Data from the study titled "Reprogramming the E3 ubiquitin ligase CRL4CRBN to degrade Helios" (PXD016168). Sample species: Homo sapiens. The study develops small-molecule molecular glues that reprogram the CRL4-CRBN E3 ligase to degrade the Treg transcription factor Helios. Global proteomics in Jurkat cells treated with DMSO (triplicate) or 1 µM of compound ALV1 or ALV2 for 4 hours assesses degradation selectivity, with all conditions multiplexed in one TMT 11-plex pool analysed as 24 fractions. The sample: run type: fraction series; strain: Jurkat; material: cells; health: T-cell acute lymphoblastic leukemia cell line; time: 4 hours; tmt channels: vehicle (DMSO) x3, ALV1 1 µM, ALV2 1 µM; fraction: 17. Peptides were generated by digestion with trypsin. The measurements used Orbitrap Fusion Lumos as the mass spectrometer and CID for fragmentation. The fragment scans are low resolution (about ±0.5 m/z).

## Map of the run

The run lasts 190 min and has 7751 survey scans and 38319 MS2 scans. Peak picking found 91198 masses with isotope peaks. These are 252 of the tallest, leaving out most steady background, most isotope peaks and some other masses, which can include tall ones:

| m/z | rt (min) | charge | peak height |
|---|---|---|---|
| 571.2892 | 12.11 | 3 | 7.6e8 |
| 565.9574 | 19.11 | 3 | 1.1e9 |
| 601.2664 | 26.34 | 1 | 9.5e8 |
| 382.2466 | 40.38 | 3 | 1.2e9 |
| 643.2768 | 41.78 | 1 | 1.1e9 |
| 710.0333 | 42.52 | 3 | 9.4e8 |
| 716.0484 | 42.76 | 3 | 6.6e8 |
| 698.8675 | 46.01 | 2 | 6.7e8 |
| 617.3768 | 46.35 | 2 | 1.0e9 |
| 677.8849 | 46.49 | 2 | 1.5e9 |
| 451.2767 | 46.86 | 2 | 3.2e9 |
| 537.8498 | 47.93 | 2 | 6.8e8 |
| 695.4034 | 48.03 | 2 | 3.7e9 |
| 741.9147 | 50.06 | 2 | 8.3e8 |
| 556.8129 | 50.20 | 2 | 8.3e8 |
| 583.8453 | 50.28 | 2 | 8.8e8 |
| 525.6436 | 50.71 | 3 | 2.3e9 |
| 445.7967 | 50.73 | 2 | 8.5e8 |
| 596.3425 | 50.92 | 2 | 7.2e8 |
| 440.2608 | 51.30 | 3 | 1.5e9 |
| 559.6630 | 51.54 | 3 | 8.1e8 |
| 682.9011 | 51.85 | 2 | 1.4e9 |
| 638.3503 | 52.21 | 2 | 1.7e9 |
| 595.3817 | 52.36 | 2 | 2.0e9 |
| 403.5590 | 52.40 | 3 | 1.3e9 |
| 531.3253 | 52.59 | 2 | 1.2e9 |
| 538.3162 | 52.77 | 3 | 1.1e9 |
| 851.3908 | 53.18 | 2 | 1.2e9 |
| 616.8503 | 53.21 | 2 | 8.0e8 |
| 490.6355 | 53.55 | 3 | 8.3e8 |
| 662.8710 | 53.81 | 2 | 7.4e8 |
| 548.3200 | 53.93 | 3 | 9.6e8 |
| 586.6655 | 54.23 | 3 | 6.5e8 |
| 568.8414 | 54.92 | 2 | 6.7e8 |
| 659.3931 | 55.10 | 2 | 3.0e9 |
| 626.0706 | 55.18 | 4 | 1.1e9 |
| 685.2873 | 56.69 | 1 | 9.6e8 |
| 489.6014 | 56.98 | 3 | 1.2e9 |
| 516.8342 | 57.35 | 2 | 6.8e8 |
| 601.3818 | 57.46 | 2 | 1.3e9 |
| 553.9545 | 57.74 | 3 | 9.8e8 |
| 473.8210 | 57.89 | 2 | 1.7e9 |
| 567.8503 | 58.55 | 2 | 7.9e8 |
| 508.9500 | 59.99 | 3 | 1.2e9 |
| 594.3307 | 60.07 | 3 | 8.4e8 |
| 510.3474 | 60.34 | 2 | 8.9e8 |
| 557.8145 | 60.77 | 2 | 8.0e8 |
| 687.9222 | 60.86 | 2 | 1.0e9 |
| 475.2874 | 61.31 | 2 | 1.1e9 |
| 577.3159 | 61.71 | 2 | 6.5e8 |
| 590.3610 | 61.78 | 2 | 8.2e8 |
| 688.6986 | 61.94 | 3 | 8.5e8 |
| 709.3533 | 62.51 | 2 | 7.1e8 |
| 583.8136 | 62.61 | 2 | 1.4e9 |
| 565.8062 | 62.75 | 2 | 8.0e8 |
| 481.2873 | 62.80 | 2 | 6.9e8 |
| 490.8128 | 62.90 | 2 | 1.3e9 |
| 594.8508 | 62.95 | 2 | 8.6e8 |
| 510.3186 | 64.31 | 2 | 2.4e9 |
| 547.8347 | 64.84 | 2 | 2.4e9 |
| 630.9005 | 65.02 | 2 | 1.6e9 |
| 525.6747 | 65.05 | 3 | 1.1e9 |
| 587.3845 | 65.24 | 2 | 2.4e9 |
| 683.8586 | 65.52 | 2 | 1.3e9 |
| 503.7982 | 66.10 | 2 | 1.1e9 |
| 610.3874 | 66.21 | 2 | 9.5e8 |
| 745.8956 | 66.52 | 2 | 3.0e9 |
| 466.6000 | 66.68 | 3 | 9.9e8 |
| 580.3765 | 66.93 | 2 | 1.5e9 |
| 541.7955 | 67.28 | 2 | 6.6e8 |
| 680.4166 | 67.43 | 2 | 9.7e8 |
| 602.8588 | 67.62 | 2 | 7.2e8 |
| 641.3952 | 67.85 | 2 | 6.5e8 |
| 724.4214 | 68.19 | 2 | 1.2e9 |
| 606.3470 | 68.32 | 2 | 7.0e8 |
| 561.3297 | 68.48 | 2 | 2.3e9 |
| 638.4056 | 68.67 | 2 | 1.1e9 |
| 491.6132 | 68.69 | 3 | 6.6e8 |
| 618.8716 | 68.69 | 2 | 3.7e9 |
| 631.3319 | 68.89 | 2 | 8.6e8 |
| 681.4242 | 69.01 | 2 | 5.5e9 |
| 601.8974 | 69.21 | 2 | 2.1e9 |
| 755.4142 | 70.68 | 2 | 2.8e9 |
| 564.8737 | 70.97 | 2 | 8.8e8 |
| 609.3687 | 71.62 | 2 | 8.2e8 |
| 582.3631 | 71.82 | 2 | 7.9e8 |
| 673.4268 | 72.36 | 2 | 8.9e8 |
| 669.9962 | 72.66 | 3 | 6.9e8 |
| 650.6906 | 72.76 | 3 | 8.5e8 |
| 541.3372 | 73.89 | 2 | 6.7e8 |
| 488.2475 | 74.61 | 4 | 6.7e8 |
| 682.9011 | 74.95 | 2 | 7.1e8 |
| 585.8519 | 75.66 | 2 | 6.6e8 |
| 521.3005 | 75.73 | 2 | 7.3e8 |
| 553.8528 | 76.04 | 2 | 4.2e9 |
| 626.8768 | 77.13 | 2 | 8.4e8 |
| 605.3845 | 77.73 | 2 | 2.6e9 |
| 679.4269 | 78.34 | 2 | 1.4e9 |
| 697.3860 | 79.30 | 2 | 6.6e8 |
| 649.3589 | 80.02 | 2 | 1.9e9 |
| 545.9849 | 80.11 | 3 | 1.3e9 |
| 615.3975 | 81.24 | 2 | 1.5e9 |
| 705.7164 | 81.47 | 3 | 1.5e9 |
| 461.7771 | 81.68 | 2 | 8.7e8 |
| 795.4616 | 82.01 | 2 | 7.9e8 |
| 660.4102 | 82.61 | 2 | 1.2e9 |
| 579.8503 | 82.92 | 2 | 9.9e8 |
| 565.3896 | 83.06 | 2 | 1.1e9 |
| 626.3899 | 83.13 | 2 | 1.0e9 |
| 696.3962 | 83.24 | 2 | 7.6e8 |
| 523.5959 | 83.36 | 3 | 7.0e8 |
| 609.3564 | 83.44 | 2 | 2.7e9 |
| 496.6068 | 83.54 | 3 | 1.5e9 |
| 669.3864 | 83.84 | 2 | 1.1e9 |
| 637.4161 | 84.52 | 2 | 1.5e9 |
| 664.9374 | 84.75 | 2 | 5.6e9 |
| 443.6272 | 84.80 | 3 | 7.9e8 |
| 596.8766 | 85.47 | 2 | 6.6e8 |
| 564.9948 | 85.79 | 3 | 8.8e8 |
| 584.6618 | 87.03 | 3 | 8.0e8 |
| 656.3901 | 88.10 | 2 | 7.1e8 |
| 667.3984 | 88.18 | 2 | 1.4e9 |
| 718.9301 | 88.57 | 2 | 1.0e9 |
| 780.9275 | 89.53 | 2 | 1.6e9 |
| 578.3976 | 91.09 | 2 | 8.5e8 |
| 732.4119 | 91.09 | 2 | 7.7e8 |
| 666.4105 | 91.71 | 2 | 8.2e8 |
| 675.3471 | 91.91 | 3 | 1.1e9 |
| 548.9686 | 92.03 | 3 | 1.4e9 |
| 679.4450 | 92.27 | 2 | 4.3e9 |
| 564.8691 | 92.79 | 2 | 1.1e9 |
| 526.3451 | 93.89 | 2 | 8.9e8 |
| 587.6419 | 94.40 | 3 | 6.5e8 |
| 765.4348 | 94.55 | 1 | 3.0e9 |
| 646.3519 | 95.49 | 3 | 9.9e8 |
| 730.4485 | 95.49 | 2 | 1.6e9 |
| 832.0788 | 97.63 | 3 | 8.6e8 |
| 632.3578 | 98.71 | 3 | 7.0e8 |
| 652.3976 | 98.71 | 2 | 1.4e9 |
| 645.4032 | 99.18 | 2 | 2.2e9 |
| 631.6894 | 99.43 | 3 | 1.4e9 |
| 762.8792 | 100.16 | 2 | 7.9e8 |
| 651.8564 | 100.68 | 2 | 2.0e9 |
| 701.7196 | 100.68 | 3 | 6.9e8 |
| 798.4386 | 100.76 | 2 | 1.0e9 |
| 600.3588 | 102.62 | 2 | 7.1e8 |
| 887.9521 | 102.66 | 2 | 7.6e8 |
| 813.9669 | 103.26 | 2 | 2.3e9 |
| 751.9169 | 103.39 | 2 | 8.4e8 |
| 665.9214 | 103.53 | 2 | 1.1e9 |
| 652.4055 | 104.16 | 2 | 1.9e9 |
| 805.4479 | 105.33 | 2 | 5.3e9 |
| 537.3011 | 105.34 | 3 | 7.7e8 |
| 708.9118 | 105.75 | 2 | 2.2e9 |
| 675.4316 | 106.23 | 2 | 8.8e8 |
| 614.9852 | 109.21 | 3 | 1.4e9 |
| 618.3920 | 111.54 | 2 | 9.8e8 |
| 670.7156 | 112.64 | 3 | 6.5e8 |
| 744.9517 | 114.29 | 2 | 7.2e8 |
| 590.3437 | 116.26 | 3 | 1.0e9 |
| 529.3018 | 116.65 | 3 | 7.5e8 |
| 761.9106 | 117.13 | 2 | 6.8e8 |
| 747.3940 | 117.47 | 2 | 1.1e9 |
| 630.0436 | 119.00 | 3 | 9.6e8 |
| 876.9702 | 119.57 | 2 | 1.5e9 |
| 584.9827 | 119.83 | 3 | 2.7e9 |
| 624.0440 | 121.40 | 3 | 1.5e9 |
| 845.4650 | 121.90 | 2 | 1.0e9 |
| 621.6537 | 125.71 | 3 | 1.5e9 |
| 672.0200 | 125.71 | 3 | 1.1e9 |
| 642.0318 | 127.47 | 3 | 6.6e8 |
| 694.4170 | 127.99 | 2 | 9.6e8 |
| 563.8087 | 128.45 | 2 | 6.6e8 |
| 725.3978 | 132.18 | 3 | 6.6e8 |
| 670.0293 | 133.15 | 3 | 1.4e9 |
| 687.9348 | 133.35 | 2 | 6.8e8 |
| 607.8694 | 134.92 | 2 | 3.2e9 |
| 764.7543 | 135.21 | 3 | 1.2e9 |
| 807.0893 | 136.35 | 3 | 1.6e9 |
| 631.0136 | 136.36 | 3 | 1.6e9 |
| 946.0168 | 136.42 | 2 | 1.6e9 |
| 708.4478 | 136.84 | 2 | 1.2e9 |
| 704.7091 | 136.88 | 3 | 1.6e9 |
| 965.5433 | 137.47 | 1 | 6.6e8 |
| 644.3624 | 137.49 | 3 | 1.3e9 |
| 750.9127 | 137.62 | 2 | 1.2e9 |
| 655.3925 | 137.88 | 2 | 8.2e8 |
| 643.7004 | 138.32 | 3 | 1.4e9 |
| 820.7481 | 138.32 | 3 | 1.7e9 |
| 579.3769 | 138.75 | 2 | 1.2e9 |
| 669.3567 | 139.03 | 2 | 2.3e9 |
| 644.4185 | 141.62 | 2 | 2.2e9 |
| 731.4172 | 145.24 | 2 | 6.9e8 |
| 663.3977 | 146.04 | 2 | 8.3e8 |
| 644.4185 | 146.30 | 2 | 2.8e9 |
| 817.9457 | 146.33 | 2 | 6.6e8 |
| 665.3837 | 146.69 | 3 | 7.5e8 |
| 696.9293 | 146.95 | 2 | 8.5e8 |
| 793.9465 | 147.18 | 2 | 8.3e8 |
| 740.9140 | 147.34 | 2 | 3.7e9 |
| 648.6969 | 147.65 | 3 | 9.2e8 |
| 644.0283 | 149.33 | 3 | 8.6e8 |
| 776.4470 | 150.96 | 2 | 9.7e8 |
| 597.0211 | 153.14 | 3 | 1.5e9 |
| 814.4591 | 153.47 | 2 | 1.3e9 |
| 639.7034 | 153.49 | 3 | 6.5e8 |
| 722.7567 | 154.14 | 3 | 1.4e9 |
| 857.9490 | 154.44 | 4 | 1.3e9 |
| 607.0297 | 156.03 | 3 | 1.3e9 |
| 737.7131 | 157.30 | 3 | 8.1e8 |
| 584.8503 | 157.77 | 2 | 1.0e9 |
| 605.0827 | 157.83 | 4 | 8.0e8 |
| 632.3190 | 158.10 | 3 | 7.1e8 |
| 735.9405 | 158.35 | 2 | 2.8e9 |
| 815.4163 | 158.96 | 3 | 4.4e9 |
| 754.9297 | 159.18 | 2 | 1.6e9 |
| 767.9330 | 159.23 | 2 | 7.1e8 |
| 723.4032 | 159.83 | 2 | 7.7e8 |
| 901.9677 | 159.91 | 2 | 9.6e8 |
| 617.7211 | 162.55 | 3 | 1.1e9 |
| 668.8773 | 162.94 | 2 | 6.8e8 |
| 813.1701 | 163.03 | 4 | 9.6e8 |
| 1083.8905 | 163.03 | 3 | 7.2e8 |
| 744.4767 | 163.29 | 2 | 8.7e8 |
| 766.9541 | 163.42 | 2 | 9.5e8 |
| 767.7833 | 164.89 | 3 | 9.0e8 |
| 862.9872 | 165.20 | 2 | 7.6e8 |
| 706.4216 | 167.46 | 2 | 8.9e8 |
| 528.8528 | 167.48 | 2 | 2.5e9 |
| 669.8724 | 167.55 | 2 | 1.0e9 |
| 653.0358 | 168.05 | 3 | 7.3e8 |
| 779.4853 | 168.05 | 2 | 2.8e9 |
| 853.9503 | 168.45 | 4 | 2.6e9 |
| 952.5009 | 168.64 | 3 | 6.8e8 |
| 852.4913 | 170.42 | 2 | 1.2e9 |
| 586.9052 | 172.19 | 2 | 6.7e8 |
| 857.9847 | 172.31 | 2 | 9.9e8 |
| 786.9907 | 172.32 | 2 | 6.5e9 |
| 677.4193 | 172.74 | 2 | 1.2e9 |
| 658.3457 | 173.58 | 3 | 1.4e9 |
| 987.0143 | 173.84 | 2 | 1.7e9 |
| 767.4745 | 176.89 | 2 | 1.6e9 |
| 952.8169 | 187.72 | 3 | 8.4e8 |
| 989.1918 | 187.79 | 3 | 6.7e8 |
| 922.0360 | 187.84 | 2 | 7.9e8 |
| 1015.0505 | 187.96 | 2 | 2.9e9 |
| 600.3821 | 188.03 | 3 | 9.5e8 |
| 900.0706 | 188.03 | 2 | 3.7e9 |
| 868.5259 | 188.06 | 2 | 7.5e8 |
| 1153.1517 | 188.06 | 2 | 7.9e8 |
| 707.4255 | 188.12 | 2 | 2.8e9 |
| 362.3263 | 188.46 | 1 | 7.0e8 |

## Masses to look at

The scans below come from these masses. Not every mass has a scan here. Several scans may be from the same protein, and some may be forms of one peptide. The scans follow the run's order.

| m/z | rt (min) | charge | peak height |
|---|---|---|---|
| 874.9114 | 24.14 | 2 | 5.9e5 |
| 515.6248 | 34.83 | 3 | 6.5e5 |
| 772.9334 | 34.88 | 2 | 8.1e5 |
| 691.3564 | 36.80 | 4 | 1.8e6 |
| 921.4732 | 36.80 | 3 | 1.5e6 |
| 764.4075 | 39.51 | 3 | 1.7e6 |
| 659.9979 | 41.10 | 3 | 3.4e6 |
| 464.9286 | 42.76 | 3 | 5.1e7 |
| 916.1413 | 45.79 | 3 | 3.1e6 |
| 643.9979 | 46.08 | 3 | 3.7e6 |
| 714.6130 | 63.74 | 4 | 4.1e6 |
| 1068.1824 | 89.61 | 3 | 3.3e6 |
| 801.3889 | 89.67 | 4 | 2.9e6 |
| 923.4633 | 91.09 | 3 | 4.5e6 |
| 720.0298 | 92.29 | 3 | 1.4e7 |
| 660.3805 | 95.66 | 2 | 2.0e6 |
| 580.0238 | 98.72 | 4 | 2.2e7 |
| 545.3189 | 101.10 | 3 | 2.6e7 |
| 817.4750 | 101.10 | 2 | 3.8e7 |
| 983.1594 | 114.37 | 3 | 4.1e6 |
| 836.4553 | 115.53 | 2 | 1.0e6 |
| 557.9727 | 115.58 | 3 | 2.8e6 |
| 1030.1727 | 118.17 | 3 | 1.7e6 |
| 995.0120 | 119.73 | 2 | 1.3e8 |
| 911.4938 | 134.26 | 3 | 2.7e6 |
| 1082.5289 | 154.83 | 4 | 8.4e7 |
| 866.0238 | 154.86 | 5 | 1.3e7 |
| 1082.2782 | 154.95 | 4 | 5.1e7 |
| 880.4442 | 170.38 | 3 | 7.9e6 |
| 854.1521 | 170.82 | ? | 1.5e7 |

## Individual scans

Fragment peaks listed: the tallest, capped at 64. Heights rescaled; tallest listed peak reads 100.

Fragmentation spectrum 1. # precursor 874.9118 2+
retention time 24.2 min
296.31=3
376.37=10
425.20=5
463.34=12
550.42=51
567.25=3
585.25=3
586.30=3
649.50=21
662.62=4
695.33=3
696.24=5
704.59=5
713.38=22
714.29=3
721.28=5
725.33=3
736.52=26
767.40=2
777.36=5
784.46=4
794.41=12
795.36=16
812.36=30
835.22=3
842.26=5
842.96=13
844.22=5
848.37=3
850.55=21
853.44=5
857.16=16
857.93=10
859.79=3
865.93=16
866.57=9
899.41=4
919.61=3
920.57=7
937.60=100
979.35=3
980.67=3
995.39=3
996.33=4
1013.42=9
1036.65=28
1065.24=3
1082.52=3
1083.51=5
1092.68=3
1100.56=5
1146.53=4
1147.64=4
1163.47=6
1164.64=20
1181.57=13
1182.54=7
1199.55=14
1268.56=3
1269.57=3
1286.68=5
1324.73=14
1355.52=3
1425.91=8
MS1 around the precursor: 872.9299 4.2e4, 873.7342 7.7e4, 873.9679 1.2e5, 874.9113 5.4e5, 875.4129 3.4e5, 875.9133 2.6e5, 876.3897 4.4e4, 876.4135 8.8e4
Likeliest peptide: C(+57.02)YTC(+57.02)QVSNSVSSK(+229.16)
Posterior probability: 0.99
Annotated peaks: 296.31: a2 | 376.37: y1 | 425.20: b3 | 463.34: y2 | 550.42: y3 | 567.25: b4-H2O | 585.25: b4 | 649.50: y4 | 695.33: b5-H2O | 696.24: b5-NH3 | 713.38: b5 | 714.29: b5 isotope | 736.52: y5 | 784.46: a6 | 794.41: b6-H2O | 795.36: b6-NH3 | 812.36: b6 | 850.55: y6 | 865.93: prec-H2O++ | 899.41: b7 | 919.61: y7-H2O | 920.57: y7-NH3 | 937.60: y7 | 995.39: b8-H2O | 996.33: b8-NH3 | 1013.42: b8 | 1036.65: y8 | 1082.52: b9-H2O | 1083.51: b9-NH3 | 1100.56: b9 | 1147.64: y9-NH3 | 1164.64: y9 | 1181.57: b10-H2O | 1199.55: b10 | 1268.56: b11-H2O | 1286.68: b11 | 1324.73: y10 | 1355.52: b12-H2O | 1425.91: y11

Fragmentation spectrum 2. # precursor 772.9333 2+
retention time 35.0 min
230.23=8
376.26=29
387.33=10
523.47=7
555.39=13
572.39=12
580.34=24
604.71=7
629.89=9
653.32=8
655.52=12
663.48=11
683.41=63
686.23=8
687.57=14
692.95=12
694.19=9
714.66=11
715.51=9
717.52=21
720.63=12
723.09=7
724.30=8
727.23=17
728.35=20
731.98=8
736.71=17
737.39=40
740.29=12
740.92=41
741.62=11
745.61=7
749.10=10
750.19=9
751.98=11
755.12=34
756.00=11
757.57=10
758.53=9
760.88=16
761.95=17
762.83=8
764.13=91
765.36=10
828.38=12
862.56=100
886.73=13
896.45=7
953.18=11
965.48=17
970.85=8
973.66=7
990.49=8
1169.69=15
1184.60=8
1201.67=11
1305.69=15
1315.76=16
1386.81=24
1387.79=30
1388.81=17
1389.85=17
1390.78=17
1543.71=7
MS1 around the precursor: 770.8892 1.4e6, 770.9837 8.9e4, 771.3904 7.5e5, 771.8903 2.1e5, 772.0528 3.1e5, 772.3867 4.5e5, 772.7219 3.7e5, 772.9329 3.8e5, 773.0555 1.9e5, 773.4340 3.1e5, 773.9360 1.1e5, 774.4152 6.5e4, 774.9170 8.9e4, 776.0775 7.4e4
Likeliest peptide: (+229.16)-GGPNQPGQGFK(+229.16)
Posterior probability: 0.99
Annotated peaks: 376.26: y1 | 523.47: y2 | 555.39: b4 | 580.34: y3 | 629.89: y10++ | 683.41: b5 | 764.13: prec-H2O++ | 862.56: y6 | 965.48: b8 | 973.66: y7-NH3 | 990.49: y7 | 1169.69: b10 | 1184.60: y9-NH3 | 1201.67: y9

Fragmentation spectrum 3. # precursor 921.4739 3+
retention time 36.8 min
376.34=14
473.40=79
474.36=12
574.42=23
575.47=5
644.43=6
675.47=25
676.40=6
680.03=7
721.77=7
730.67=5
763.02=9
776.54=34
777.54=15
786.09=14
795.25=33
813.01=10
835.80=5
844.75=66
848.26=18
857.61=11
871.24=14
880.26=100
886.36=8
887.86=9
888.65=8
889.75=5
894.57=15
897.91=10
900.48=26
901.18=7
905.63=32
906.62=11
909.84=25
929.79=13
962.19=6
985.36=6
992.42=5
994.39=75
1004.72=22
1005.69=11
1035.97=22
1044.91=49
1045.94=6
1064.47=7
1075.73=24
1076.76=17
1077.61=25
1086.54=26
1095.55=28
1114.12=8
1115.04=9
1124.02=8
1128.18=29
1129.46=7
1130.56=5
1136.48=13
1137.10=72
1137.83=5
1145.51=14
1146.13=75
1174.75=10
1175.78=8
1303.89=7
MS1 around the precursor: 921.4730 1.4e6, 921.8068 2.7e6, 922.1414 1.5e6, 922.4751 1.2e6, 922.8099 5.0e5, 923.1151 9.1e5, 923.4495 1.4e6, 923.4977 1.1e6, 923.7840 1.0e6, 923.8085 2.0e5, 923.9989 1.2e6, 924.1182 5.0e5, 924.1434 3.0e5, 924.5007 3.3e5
Likeliest peptide: (+229.16)-NASM(+15.99)NTQHGTATEVAVETTTPK(+229.16)
Posterior probability: 0.99
Annotated peaks: 376.34: y1 | 473.40: y2 | 574.42: y3 | 575.47: y3 isotope | 644.43: b10++ | 675.47: y4 | 676.40: y4 isotope | 680.03: b11++ | 730.67: b12++ | 776.54: y5 | 777.54: y5 isotope | 786.09: b13-H2O++ | 795.25: b13++ | 844.75: b14++ | 880.26: b15++ | 886.36: y15++ | 905.63: y6 | 906.62: y6 isotope | 929.79: b16++ | 994.39: b17++ | 1004.72: y7 | 1005.69: y7 isotope | 1044.91: b18++ | 1075.73: y8 | 1076.76: y8 isotope | 1129.46: b8 | 1130.56: b8 isotope | 1145.51: b20++ | 1174.75: y9 | 1175.78: y9 isotope | 1303.89: y10

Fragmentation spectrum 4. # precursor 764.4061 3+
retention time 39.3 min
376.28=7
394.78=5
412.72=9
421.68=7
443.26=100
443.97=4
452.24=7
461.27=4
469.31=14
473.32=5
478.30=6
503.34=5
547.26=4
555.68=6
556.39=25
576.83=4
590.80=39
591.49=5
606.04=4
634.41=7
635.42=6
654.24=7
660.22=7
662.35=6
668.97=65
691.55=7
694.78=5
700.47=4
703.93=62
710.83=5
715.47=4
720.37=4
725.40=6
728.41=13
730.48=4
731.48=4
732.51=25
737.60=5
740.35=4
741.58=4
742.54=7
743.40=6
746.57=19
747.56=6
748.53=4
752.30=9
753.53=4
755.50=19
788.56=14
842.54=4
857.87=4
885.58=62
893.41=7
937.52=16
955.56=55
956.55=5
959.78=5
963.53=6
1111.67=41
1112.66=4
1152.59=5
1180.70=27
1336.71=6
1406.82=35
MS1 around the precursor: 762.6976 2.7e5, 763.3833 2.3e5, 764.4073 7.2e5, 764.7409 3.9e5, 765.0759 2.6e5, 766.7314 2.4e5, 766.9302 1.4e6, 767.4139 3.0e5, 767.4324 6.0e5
Likeliest peptide: (+229.16)-ETSHASLPQPEPPGGGGSK(+229.16)
Posterior probability: 0.99
Annotated peaks: 376.28: y1 | 394.78: y7++ | 443.26: y8++ | 469.31: b7-H2O++ | 478.30: b7++ | 503.34: y3-NH3 | 556.39: y10++ | 590.80: b9++ | 634.41: y5 | 668.97: y12++ | 691.55: y6 | 703.93: b11++ | 725.40: y13++ | 752.30: b12++ | 755.50: b5 | 788.56: y7 | 842.54: b6 | 885.58: y8 | 937.52: b7-H2O | 955.56: b7 | 956.55: b7 isotope | 1111.67: y10 | 1112.66: y10 isotope | 1180.70: b9 | 1336.71: y12 | 1406.82: b11

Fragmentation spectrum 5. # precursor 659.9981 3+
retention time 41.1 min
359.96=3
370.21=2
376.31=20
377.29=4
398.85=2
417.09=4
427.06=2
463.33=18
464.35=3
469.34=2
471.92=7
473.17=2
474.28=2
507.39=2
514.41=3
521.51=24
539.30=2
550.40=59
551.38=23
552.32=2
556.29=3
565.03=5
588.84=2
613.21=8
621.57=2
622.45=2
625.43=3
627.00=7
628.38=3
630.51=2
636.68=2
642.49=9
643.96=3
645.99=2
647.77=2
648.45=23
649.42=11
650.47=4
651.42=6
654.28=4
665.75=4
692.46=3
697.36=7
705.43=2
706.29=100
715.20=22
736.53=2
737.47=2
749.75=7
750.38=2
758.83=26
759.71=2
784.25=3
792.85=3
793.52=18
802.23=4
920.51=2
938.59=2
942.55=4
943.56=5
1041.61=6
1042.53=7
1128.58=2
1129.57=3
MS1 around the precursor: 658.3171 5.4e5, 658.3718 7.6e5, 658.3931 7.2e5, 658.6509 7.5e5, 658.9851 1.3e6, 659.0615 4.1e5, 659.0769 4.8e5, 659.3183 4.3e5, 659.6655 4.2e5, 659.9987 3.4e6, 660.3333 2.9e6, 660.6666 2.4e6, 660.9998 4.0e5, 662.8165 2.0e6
Relative to scan 1, this peptide measures about 229.16 Da heavier. The peaks in common include that scan's y1, y2, y3, y4 and y5. Shifted by that mass: that scan's b5 to 942.55, b6 to 1041.61, b7 to 1128.58.
Likeliest peptide: (+229.16)-C(+57.02)YTC(+57.02)QVSNSVSSK(+229.16)
Posterior probability: 0.99
Annotated peaks: 376.31: y1 | 377.29: y1 isotope | 463.33: y2 | 464.35: y2 isotope | 469.34: y7++ | 521.51: b6++ | 550.40: y3 | 551.38: y3 isotope | 649.42: y4 | 650.47: y4 isotope | 706.29: b10-H2O++ | 715.20: b10++ | 736.53: y5 | 758.83: b11++ | 942.55: b5 | 1041.61: b6 | 1128.58: b7

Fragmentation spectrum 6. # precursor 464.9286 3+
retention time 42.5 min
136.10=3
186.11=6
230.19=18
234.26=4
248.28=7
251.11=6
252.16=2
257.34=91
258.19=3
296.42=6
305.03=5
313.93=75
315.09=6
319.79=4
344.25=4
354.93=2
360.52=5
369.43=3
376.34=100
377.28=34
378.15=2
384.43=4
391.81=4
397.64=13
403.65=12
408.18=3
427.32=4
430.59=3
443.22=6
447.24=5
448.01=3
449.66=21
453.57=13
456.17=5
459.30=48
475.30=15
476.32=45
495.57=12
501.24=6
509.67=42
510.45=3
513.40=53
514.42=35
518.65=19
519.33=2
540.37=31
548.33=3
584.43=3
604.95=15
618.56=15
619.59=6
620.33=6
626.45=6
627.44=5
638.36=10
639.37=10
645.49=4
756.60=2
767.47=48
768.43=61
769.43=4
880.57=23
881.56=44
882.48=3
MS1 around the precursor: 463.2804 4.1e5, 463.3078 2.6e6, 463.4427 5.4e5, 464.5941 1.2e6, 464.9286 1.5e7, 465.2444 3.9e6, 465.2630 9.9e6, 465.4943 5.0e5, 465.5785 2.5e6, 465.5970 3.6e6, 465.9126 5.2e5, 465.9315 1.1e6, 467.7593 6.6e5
Likeliest peptide: (+229.16)-NMYELHK(+229.16)
Posterior probability: 0.99
Annotated peaks: 136.10: immonium Y | 257.34: y2++ | 313.93: y3++ | 344.25: b1 | 376.34: y1 | 377.28: y1 isotope | 384.43: b4++ | 447.24: a2 | 459.30: prec-H2O+++ | 475.30: b2 | 509.67: b6++ | 513.40: y2 | 620.33: b3-H2O | 626.45: y3 | 638.36: b3 | 767.47: b4 | 880.57: b5

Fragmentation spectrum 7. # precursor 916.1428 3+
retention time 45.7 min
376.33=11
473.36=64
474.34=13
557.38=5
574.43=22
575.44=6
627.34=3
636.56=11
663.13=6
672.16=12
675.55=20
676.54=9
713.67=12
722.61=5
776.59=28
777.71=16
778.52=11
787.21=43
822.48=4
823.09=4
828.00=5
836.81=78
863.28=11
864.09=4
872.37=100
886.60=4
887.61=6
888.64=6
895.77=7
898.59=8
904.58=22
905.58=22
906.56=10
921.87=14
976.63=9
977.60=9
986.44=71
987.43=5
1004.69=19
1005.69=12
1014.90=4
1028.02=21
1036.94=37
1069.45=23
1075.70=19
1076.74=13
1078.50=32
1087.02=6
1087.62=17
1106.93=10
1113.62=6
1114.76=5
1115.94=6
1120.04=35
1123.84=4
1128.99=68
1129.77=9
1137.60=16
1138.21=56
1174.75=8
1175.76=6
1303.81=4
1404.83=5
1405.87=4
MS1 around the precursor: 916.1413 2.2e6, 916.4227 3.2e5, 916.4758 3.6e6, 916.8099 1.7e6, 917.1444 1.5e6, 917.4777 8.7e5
Against scan 3, the neutral mass is about 15.99 Da lighter. Recurring here: scan 3's y3, y4, y5, y6, y7, y8, y9 and y10. Moved by the same mass, divided by the ion's charge: scan 3's b8 to 1113.62, b10++ to 636.56, b11++ to 672.16, b12++ to 722.61, b13++ to 787.21.
Likeliest peptide: (+229.16)-NASMNTQHGTATEVAVETTTPK(+229.16)
Posterior probability: 0.99
Annotated peaks: 376.33: y1 | 473.36: y2 | 574.43: y3 | 575.44: y3 isotope | 636.56: b10++ | 672.16: b11++ | 675.55: y4 | 676.54: y4 isotope | 722.61: b12++ | 776.59: y5 | 777.71: y5 isotope | 787.21: b13++ | 836.81: b14++ | 872.37: b15++ | 887.61: y6-H2O | 888.64: y6-NH3 | 905.58: y6 | 906.56: y6 isotope | 921.87: b16++ | 976.63: b7 | 986.44: b17++ | 1004.69: y7 | 1005.69: y7 isotope | 1036.94: b18++ | 1075.70: y8 | 1076.74: y8 isotope | 1087.02: b19++ | 1113.62: b8 | 1114.76: b8 isotope | 1137.60: b20++ | 1174.75: y9 | 1175.76: y9 isotope | 1303.81: y10 | 1404.83: y11 | 1405.87: y11 isotope

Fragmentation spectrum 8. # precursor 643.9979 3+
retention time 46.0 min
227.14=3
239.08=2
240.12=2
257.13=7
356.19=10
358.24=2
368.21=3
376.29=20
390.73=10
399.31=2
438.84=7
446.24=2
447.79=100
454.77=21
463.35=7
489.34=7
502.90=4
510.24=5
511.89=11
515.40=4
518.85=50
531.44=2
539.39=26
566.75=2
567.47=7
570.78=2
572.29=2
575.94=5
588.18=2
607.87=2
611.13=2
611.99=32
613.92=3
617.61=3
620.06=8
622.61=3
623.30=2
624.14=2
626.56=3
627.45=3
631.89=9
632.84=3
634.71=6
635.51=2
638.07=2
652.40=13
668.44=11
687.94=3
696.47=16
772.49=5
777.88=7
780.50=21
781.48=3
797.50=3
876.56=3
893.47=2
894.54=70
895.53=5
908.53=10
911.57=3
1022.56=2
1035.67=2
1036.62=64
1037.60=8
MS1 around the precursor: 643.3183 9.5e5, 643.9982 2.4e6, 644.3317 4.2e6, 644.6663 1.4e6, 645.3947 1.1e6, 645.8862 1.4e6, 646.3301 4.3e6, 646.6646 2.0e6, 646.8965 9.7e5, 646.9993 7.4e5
Likeliest peptide: (+229.16)-QMYQQQPEEYK(+229.16)
Posterior probability: 0.99
Annotated peaks: 376.29: y1 | 399.31: y4++ | 447.79: y5++ | 454.77: b5++ | 489.34: b2 | 511.89: y6++ | 518.85: b6++ | 539.39: y2 | 575.94: y7++ | 631.89: b8++ | 652.40: b3 | 668.44: y3 | 696.47: b9++ | 780.50: b4 or y4-NH3 | 797.50: y4 | 876.56: y5-H2O | 894.54: y5 | 895.53: y5 isotope | 908.53: b5 | 1022.56: y6 | 1036.62: b6 | 1037.60: b6 isotope

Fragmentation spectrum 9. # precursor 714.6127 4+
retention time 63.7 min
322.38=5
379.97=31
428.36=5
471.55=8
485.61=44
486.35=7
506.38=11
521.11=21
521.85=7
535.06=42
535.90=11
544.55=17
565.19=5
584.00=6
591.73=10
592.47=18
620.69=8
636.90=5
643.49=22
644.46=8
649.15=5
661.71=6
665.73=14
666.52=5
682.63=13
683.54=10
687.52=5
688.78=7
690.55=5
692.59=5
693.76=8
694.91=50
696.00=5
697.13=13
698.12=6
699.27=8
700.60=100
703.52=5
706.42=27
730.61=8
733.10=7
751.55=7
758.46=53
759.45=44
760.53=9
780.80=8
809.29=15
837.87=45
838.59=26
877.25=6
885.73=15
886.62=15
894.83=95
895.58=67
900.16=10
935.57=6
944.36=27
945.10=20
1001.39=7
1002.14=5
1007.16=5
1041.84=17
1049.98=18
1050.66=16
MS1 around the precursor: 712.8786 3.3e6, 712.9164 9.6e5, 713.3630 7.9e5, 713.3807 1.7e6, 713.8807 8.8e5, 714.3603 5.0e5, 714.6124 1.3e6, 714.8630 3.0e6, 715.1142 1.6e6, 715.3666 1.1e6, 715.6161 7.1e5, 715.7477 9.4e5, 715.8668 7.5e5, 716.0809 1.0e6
Likeliest peptide: (+229.16)-LYHDPNVNGGTELEPVEGNPYRR
Posterior probability: 0.99
Annotated peaks: 322.38: b3++ | 379.97: b4++ | 428.36: b5++ | 485.61: b6++ | 506.38: b2 | 535.06: b7++ | 544.55: y9++ | 643.49: b3 | 644.46: b3 isotope | 665.73: y11++ | 699.27: b11++ | 758.46: b4 | 780.80: y13++ | 809.29: y14++ | 837.87: y15++ | 838.59: y22+++ | 894.83: y16++ or b22+++ | 944.36: y17++ | 1049.98: y19++ | 1050.66: b7-H2O

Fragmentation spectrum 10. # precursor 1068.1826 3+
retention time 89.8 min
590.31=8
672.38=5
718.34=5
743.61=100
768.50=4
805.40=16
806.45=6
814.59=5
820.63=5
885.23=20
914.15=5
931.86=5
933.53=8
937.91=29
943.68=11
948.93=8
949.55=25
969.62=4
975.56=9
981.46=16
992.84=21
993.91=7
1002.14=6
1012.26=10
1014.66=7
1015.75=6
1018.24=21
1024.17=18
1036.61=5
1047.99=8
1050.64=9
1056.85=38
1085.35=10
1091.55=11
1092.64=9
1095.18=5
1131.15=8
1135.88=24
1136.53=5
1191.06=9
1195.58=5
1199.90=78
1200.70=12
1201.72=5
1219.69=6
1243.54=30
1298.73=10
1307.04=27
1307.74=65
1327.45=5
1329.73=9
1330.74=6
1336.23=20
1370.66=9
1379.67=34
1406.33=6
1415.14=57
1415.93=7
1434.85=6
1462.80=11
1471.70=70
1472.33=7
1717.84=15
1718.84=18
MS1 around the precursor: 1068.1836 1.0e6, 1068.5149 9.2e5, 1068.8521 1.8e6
Likeliest peptide: (+229.16)-EAASLLEAGEERPGEQSQGTQSQGSALQD
Posterior probability: 0.99
Annotated peaks: 590.31: y6 | 718.34: y7 | 743.61: b12++ | 805.40: y8 | 806.45: y8 isotope | 814.59: b6 | 820.63: b14++ | 885.23: b15++ | 933.53: y9 | 937.91: y18++ | 943.68: b7 | 992.84: b17++ | 1002.14: y19++ | 1014.66: b8 | 1056.85: b18++ | 1085.35: b19++ | 1091.55: y11 | 1092.64: y11 isotope | 1095.18: y21++ | 1135.88: b20++ | 1199.90: b21++ | 1219.69: y12 | 1307.04: b23++ | 1329.73: b11 | 1330.74: b11 isotope | 1415.14: b26++ | 1434.85: y14 | 1471.70: b27++ | 1717.84: y17 | 1718.84: y17 isotope

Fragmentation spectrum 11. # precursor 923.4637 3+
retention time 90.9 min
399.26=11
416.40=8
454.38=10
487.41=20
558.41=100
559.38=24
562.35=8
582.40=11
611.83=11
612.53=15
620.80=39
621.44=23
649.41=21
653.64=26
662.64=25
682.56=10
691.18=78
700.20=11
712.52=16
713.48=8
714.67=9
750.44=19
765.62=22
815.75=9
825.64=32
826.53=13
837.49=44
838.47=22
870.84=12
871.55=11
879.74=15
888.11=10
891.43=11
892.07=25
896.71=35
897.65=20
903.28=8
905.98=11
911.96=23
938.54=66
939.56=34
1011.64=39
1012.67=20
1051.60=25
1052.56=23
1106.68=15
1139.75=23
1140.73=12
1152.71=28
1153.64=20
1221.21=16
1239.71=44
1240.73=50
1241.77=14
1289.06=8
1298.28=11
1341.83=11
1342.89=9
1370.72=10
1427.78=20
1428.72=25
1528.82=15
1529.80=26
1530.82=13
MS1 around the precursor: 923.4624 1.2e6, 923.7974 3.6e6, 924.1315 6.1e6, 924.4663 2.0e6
Likeliest peptide: (+229.16)-VSAAPGLADQTTGMSTLTSTSYSHR
Posterior probability: 0.99
Annotated peaks: 399.26: y3 | 416.40: b2 | 487.41: b3 | 558.41: b4 | 559.38: b4 isotope | 562.35: y4 | 649.41: y5 | 662.64: b12-H2O++ | 691.18: b13-H2O++ | 700.20: b13++ | 712.52: b6 | 713.48: b6 isotope | 714.67: y13++ | 750.44: y6 | 765.62: b14++ | 815.75: y15++ | 825.64: b7 | 826.53: b7 isotope | 837.49: y7 | 838.47: y7 isotope | 879.74: y16++ | 896.71: b8 | 897.65: b8 isotope | 938.54: y8 | 939.56: y8 isotope | 1011.64: b9 | 1012.67: b9 isotope | 1051.60: y9 | 1139.75: b10 | 1140.73: b10 isotope | 1152.71: y10 | 1153.64: y10 isotope | 1239.71: y11 | 1240.73: b11 | 1241.77: b11 isotope | 1341.83: b12 | 1342.89: b12 isotope | 1370.72: y12 | 1427.78: y13 | 1528.82: y14 | 1529.80: b14 | 1530.82: b14 isotope

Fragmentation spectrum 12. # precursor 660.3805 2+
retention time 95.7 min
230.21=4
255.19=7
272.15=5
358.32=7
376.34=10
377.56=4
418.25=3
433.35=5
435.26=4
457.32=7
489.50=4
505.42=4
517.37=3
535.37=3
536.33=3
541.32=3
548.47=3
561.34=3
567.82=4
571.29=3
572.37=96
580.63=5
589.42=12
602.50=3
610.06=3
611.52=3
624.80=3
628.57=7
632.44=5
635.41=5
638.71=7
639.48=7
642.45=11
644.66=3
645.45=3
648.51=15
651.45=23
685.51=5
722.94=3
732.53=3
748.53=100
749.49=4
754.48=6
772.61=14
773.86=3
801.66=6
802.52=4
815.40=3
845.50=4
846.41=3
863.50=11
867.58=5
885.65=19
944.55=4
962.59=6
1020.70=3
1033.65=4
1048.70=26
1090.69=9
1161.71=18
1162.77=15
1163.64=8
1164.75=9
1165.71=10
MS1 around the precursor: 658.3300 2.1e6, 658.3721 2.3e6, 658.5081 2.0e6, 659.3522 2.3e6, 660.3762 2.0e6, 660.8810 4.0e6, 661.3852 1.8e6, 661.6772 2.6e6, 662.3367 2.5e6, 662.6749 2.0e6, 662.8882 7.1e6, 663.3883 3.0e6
Likeliest peptide: (+229.16)-GAVDLSLYPR
Posterior probability: 0.99
Annotated peaks: 255.19: y2-NH3 | 272.15: y2 | 358.32: b2 | 418.25: y3-NH3 | 435.26: y3 | 457.32: b3 | 517.37: y9++ | 548.47: y4 | 572.37: b4 | 635.41: y5 | 651.45: prec-H2O++ | 685.51: b5 | 748.53: y6 | 749.49: y6 isotope | 754.48: b6-H2O | 772.61: b6 | 845.50: y7-H2O | 863.50: y7 | 867.58: b7-H2O | 885.65: b7 | 944.55: y8-H2O | 962.59: y8 | 1020.70: a8 | 1033.65: y9 | 1048.70: b8

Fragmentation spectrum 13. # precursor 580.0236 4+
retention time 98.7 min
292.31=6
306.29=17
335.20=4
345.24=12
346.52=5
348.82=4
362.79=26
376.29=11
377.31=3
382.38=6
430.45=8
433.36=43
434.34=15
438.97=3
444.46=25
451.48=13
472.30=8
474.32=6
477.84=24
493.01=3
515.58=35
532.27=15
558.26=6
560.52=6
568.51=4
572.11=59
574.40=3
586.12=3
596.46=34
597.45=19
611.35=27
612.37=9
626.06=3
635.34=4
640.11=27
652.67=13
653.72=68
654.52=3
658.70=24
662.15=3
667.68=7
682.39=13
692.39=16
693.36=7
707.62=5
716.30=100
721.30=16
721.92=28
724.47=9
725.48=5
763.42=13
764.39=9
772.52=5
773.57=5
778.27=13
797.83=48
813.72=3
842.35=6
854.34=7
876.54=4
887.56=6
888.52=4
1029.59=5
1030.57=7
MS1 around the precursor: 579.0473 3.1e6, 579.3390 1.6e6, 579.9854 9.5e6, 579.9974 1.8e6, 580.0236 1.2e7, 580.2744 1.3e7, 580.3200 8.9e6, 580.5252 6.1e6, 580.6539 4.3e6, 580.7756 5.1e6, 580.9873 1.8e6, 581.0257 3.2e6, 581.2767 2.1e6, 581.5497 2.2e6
Likeliest peptide: (+229.16)-DEHIYPYMYLAGYHC(+57.02)R
Posterior probability: 0.99
Annotated peaks: 306.29: b3++ | 335.20: y2 | 345.24: b1 | 362.79: b4++ | 444.46: b5++ | 472.30: y3 | 474.32: b2 | 477.84: y11+++ | 532.27: y12+++ | 574.40: b7++ | 586.12: y9++ | 611.35: b3 | 612.37: b3 isotope | 635.34: y4 | 640.11: b8++ | 692.39: y5 | 693.36: y5 isotope | 716.30: y11++ | 721.30: b9++ | 724.47: b4 | 725.48: b4 isotope | 763.42: y6 | 778.27: b10++ | 797.83: y12++ | 813.72: b11++ | 876.54: y7 | 887.56: b5 | 888.52: b5 isotope

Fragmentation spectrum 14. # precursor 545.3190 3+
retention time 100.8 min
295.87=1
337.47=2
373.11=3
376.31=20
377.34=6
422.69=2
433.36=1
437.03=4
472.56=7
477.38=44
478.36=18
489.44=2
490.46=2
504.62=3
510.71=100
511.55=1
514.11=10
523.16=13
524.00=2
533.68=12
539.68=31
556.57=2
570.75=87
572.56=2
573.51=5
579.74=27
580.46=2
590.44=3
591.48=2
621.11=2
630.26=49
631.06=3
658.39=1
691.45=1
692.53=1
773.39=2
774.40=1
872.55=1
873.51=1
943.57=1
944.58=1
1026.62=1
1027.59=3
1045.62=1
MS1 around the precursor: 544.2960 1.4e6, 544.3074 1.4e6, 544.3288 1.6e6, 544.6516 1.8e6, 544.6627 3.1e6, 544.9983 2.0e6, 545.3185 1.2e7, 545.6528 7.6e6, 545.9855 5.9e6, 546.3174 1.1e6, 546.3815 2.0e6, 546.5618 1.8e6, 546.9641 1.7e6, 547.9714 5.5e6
Likeliest peptide: (+229.16)-EADLDVATITK(+229.16)
Posterior probability: 0.99
Annotated peaks: 376.31: y1 | 377.34: y1 isotope | 437.03: b6++ | 472.56: b7++ | 477.38: y2 | 478.36: y2 isotope | 514.11: b8-H2O++ | 523.16: b8++ | 539.68: prec-H2O+++ | 570.75: b9-H2O++ | 573.51: y3-NH3 | 579.74: b9++ | 590.44: y3 | 630.26: b10++

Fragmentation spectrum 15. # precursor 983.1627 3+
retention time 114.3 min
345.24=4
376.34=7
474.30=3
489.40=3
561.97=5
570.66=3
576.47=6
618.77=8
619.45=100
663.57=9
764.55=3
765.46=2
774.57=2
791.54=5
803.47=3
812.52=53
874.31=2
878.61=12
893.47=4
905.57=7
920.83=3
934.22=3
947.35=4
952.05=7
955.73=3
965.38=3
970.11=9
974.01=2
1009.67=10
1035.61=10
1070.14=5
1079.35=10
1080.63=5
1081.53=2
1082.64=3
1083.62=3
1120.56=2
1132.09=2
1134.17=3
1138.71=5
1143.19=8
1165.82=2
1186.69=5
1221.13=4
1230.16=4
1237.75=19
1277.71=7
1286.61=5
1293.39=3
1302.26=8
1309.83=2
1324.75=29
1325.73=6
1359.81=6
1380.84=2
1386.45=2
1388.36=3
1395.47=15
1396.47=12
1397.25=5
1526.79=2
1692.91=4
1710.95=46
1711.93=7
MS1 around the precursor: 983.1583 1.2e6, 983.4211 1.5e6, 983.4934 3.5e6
Likeliest peptide: (+229.16)-DESGFK(+229.16)DPSSDWEMSQSSIK(+229.16)
Posterior probability: 0.99
Annotated peaks: 345.24: b1 | 376.34: y1 | 474.30: b2 | 489.40: y2 | 561.97: b6++ | 576.47: y3 | 619.45: b7++ | 663.57: y4 | 765.46: b5 | 774.57: y5-NH3 | 791.54: y5 | 803.47: b11-H2O++ | 812.52: b11++ | 878.61: y6 | 905.57: b12++ | 970.11: b13++ | 1009.67: y7 | 1035.61: b14++ | 1070.14: b15-H2O++ | 1079.35: b15++ | 1134.17: b16-H2O++ | 1138.71: y8 | 1143.19: b16++ | 1165.82: y16++ | 1186.69: b17++ | 1221.13: b18-H2O++ | 1230.16: b18++ | 1237.75: b7 or y18++ | 1277.71: b19-H2O++ | 1286.61: b19++ | 1302.26: y19++ | 1324.75: y9 | 1325.73: y9 isotope | 1526.79: y11 | 1692.91: y13-H2O | 1710.95: y13 | 1711.93: y13 isotope

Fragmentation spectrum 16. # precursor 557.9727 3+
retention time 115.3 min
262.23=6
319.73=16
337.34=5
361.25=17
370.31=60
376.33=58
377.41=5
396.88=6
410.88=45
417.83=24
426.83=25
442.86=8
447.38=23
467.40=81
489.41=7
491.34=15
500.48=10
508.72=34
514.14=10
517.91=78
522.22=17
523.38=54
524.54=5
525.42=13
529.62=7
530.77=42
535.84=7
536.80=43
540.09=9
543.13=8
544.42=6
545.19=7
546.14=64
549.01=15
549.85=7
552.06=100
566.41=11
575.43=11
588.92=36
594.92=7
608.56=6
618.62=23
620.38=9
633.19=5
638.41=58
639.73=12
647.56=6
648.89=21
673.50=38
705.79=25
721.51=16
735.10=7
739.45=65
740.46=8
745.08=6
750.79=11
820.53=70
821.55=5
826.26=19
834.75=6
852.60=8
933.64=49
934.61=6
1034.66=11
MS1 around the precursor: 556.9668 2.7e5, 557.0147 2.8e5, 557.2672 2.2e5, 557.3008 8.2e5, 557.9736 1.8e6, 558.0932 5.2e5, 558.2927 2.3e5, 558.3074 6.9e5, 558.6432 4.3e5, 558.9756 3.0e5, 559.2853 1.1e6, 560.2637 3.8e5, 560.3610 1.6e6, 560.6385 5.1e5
Likeliest peptide: (+229.16)-SVQEFLTDM(+15.99)K(+229.16)
Posterior probability: 0.99
Annotated peaks: 262.23: y2++ | 319.73: y3++ | 370.31: y4++ | 376.33: y1 | 377.41: y1 isotope | 410.88: b5++ | 417.83: y5-H2O++ | 426.83: y5++ | 467.40: b6++ | 491.34: y6-H2O++ | 500.48: y6++ | 517.91: b7++ | 523.38: y2 | 524.54: y2 isotope | 544.42: b3 | 552.06: prec-H2O+++ | 566.41: b8-H2O++ | 575.43: b8++ | 638.41: y3 | 648.89: b9++ | 673.50: b4 | 721.51: y4-H2O | 739.45: y4 | 740.46: y4 isotope | 820.53: b5 | 821.55: b5 isotope | 852.60: y5 | 933.64: b6 | 934.61: b6 isotope | 1034.66: b7

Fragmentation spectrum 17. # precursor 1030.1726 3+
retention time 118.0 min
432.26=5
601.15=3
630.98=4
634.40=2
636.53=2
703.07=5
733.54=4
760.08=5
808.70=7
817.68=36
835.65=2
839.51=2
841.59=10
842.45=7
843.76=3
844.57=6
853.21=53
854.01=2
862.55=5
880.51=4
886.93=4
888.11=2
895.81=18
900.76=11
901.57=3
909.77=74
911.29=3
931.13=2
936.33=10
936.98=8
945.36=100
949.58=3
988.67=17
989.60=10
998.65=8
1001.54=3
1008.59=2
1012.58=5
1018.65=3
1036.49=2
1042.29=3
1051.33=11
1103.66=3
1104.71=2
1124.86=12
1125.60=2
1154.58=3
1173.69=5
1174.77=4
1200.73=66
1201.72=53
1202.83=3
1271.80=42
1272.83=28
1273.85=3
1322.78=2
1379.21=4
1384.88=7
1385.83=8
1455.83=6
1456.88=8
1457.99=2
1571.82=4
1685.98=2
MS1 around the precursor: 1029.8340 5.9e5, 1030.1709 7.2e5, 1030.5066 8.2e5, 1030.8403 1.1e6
Likeliest peptide: (+229.16)-SDTTVESSHSGSNDAIAPDFPAQVLGTR
Posterior probability: 0.99
Annotated peaks: 432.26: b2 | 630.98: b10++ | 634.40: b4 | 636.53: y12++ | 703.07: b12++ | 733.54: b5 | 760.08: b13++ | 817.68: b14++ | 841.59: y8 | 842.45: y8 isotope | 853.21: b15++ | 862.55: b6 | 900.76: b16-H2O++ | 909.77: b16++ | 936.33: b17-H2O++ or b17-NH3++ | 945.36: b17++ | 949.58: b7 | 988.67: y9 | 989.60: y9 isotope | 1008.59: a8 | 1036.49: b8 | 1051.33: b19++ | 1103.66: y10 | 1124.86: b20++ | 1173.69: b9 | 1174.77: b9 isotope | 1200.73: y11 | 1201.72: y11 isotope | 1271.80: y12 | 1384.88: y13 | 1455.83: y14

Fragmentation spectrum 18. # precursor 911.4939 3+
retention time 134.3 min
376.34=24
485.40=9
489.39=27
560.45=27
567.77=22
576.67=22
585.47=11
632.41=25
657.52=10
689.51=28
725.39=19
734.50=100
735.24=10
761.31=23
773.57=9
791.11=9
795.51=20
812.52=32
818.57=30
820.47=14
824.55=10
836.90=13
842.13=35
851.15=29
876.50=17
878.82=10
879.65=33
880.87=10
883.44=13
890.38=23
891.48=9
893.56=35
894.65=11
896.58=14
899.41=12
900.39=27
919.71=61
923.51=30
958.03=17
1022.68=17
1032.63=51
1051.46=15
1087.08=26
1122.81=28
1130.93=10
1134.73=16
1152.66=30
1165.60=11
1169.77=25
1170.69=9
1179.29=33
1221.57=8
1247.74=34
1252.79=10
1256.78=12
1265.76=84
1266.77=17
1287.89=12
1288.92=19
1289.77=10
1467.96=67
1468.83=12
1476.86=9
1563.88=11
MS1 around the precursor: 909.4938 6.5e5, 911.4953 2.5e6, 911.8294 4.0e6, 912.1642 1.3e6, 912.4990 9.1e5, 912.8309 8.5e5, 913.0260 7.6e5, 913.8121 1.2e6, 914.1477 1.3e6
Likeliest peptide: (+229.16)-PSAFYQQTLPNSHLTEEALK(+229.16)
Posterior probability: 0.99
Annotated peaks: 376.34: y1 | 485.40: b3 | 489.39: y2 | 560.45: y3 | 585.47: y8++ | 632.41: b4 | 689.51: y4 | 734.50: y11++ | 773.57: b12-H2O++ | 791.11: y12++ | 795.51: b5 | 818.57: y5 | 851.15: b13++ | 896.58: y14-H2O++ | 919.71: y6 | 923.51: b6 | 958.03: b15++ | 1022.68: b16++ | 1032.63: y7 | 1087.08: b17++ | 1122.81: b18++ | 1134.73: b8-H2O | 1152.66: b8 | 1169.77: y8 | 1170.69: y8 isotope | 1179.29: b19++ | 1247.74: b9-H2O | 1256.78: y9 | 1265.76: b9 | 1266.77: b9 isotope | 1467.96: y11 | 1468.83: y11 isotope | 1476.86: b11 | 1563.88: b12

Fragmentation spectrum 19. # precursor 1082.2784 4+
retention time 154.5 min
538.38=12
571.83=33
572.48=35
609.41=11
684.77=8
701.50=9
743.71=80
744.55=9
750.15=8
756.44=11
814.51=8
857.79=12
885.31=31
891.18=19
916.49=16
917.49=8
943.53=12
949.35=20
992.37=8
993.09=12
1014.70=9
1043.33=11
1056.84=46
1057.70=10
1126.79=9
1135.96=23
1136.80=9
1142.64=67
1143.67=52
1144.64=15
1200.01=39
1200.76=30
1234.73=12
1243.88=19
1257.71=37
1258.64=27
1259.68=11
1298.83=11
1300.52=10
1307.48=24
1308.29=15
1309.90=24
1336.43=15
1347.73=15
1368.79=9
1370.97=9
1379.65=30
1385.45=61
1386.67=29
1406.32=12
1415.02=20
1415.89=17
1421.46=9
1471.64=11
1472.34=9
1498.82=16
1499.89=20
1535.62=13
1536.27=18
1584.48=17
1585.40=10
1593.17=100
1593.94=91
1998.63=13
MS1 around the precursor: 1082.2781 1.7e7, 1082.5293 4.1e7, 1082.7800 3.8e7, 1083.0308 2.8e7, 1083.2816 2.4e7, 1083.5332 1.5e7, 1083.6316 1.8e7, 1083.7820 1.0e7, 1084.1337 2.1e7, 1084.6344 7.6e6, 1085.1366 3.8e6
Relative to scan 10, the neutral mass is about 1123.56 Da heavier. Shared peaks include scan 10's b12++, b15++, b18++, b20++, b21++, b23++, b26++ and b27++.
Likeliest peptide: (+229.16)-EAASLLEAGEERPGEQSQGTQSQGSALQDPEC(+57.02)FAHLLR
Posterior probability: 0.99
Annotated peaks: 538.38: y4 | 571.83: y9++ | 609.41: y5 | 701.50: b5 | 743.71: b12++ | 750.15: y12++ | 756.44: y6 | 814.51: b6 | 857.79: y15++ | 885.31: b15++ | 916.49: y7 | 917.49: y7 isotope | 943.53: b7 | 949.35: b16++ | 1014.70: b8 | 1056.84: b18++ | 1126.79: b20-H2O++ | 1135.96: b20++ | 1142.64: y9 | 1143.67: y9 isotope | 1200.01: b21++ | 1257.71: y10 | 1258.64: y10 isotope | 1307.48: b23++ | 1368.79: y11-NH3 | 1379.65: b25++ | 1385.45: y11 | 1415.02: b26++ | 1421.46: y26++ | 1471.64: b27++ | 1498.82: y12 | 1535.62: b28++ | 1593.17: b29++

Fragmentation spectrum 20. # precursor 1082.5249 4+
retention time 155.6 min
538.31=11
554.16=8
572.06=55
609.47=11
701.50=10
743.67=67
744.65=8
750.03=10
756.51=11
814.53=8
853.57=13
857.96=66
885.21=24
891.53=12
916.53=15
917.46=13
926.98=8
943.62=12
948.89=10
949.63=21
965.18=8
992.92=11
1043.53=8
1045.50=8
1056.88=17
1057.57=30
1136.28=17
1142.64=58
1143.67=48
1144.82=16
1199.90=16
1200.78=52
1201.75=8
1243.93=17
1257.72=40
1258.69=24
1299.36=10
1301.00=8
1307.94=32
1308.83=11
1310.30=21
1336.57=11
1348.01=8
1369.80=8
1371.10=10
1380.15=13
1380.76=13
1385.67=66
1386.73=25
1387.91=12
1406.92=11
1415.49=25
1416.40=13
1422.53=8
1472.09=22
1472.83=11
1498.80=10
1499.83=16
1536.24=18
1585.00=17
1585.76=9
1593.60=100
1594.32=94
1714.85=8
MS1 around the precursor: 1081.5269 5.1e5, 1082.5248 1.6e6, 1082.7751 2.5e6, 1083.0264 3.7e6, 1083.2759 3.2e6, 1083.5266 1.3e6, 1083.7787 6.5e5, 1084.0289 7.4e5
Against scan 19, this peptide measures about 0.99 Da heavier. The peaks in common include scan 19's y6, y7, y9, y9++, y10, y11, y12 and y12++.
Likeliest peptide: (+229.16)-EAASLLEAGEERPGEQ(+0.98)SQGTQSQGSALQDPEC(+57.02)FAHLLR
Posterior probability: 0.60
Close rivals: (+229.16)-EAASLLEAGEERPGEQSQ(+0.98)GTQSQGSALQDPEC(+57.02)FAHLLR (0.15); (+229.16)-EAASLLEAGEERPGEQSQGTQ(+0.98)SQGSALQDPEC(+57.02)FAHLLR (0.05)
Same sequence; the site is what is uncertain.
Annotated peaks, taking the likeliest candidate: 538.31: y4 | 572.06: y9++ | 609.47: y5 | 701.50: b5 | 743.67: b12++ | 750.03: y12++ | 756.51: y6 | 814.53: b6 | 885.21: b15++ | 916.53: y7 | 943.62: b7 | 949.63: b16++ | 965.18: y17++ | 992.92: b17++ | 1045.50: y8 | 1136.28: b20++ | 1142.64: y9 | 1143.67: y9 isotope | 1200.78: b10 | 1201.75: b10 isotope | 1243.93: b22++ | 1257.72: y10 | 1258.69: y10 isotope | 1307.94: b23++ | 1385.67: y11 | 1386.73: y11 isotope | 1415.49: b26++ | 1472.09: b27++ | 1498.80: y12 | 1499.83: y27++ | 1536.24: b28++ | 1593.60: b29++

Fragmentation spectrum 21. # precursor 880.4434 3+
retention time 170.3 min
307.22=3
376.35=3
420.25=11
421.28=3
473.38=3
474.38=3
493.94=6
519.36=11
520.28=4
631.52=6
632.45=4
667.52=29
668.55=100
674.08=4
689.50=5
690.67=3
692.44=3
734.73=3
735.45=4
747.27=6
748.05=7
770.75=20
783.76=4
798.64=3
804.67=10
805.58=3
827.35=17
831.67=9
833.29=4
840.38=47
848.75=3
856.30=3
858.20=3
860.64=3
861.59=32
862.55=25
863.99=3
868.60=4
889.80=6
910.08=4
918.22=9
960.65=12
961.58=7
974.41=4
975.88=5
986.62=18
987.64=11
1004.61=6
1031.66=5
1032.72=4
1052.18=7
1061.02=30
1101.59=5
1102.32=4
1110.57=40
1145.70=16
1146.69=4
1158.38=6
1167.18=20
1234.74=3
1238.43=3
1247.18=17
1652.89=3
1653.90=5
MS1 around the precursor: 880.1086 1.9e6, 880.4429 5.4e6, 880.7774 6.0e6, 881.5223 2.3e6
Likeliest peptide: (+229.16)-IVPDDFETM(+15.99)LNSNINDLLMVT
Posterior probability: 0.60
Annotated peaks: 804.67: b12++ | 861.59: b13++ | 918.22: b14++ | 1101.59: y10-H2O | 1145.70: b18++

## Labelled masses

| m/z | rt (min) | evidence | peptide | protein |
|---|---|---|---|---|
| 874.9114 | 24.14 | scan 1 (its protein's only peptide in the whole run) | C(+57.02)YTC(+57.02)QVSNSVSSK(+229.16) | CD48 (rests on one peptide) |
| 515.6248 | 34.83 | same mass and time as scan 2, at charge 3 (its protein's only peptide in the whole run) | (+229.16)-GGPNQPGQGFK(+229.16) | TCEAL8 (rests on one peptide) |
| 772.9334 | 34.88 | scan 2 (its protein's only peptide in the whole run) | (+229.16)-GGPNQPGQGFK(+229.16) | TCEAL8 (rests on one peptide) |
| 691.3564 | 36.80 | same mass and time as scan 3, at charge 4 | (+229.16)-NASM(+15.99)NTQHGTATEVAVETTTPK(+229.16) | BAZ1B |
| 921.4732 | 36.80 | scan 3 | (+229.16)-NASM(+15.99)NTQHGTATEVAVETTTPK(+229.16) | BAZ1B |
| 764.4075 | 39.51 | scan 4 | (+229.16)-ETSHASLPQPEPPGGGGSK(+229.16) | TCF20 |
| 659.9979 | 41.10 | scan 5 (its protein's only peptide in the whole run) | (+229.16)-C(+57.02)YTC(+57.02)QVSNSVSSK(+229.16) | CD48 (rests on one peptide) |
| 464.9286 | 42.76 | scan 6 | (+229.16)-NMYELHK(+229.16) | EIF3F |
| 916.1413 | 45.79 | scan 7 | (+229.16)-NASMNTQHGTATEVAVETTTPK(+229.16) | BAZ1B |
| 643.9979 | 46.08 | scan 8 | (+229.16)-QMYQQQPEEYK(+229.16) | TCF20 |
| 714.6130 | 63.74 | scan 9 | (+229.16)-LYHDPNVNGGTELEPVEGNPYRR | NUP107 |
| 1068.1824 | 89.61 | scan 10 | (+229.16)-EAASLLEAGEERPGEQSQGTQSQGSALQD | MEN1 |
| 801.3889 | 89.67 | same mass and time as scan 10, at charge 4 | (+229.16)-EAASLLEAGEERPGEQSQGTQSQGSALQD | MEN1 |
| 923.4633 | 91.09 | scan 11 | (+229.16)-VSAAPGLADQTTGMSTLTSTSYSHR | ALMS1 |
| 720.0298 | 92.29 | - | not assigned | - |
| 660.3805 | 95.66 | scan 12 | (+229.16)-GAVDLSLYPR | MEN1 |
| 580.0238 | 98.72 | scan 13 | (+229.16)-DEHIYPYMYLAGYHC(+57.02)R | MEN1 |
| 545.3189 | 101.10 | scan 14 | (+229.16)-EADLDVATITK(+229.16) | NUP107 |
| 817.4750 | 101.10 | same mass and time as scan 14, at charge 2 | (+229.16)-EADLDVATITK(+229.16) | NUP107 |
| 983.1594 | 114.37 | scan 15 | (+229.16)-DESGFK(+229.16)DPSSDWEMSQSSIK(+229.16) | CDC16 |
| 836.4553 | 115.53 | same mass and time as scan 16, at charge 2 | (+229.16)-SVQEFLTDM(+15.99)K(+229.16) | BAZ1B |
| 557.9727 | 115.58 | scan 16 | (+229.16)-SVQEFLTDM(+15.99)K(+229.16) | BAZ1B |
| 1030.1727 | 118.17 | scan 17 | (+229.16)-SDTTVESSHSGSNDAIAPDFPAQVLGTR | ALMS1 |
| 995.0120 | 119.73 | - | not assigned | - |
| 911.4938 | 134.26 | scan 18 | (+229.16)-PSAFYQQTLPNSHLTEEALK(+229.16) | ALMS1 |
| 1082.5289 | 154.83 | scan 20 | (+229.16)-EAASLLEAGEERPGEQ(+0.98)SQGTQSQGSALQDPEC(+57.02)FAHLLR (uncertain) | MEN1, if the peptide is right |
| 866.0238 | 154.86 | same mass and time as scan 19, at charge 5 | (+229.16)-EAASLLEAGEERPGEQSQGTQSQGSALQDPEC(+57.02)FAHLLR | MEN1 |
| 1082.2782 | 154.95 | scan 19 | (+229.16)-EAASLLEAGEERPGEQSQGTQSQGSALQDPEC(+57.02)FAHLLR | MEN1 |
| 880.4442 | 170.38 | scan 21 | (+229.16)-IVPDDFETM(+15.99)LNSNINDLLMVT (uncertain) | EIF3F, if the peptide is right |
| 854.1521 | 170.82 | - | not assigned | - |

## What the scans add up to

- Scans 3, 7 and 16: 2 peptides of Tyrosine-protein kinase BAZ1B (BAZ1B, Q9UIG0). These scans cover residues 964-985 and 1400-1409 of its 1483 residues.
- Scans 4 and 8: 2 peptides of Transcription factor 20 (TCF20, Q9UGU0). These scans cover residues 646-664 and 1088-1098 of its 1960 residues.
- Scans 9 and 14: 2 peptides of Nuclear pore complex protein Nup107 (NUP107, P57740). These scans cover residues 383-405 and 627-637 of its 925 residues.
- Scans 10, 12, 13 and 19: 4 peptides of Menin (MEN1, O00255). These scans cover residues 99-108, 315-330 and 378-415 of its 610 residues. Scan 20 may belong here too.
- Scans 11, 17 and 18: 3 peptides of Centrosome-associated protein ALMS1 (ALMS1, Q8TCU4). These scans cover residues 601-625, 867-886 and 3293-3320 of its 4168 residues.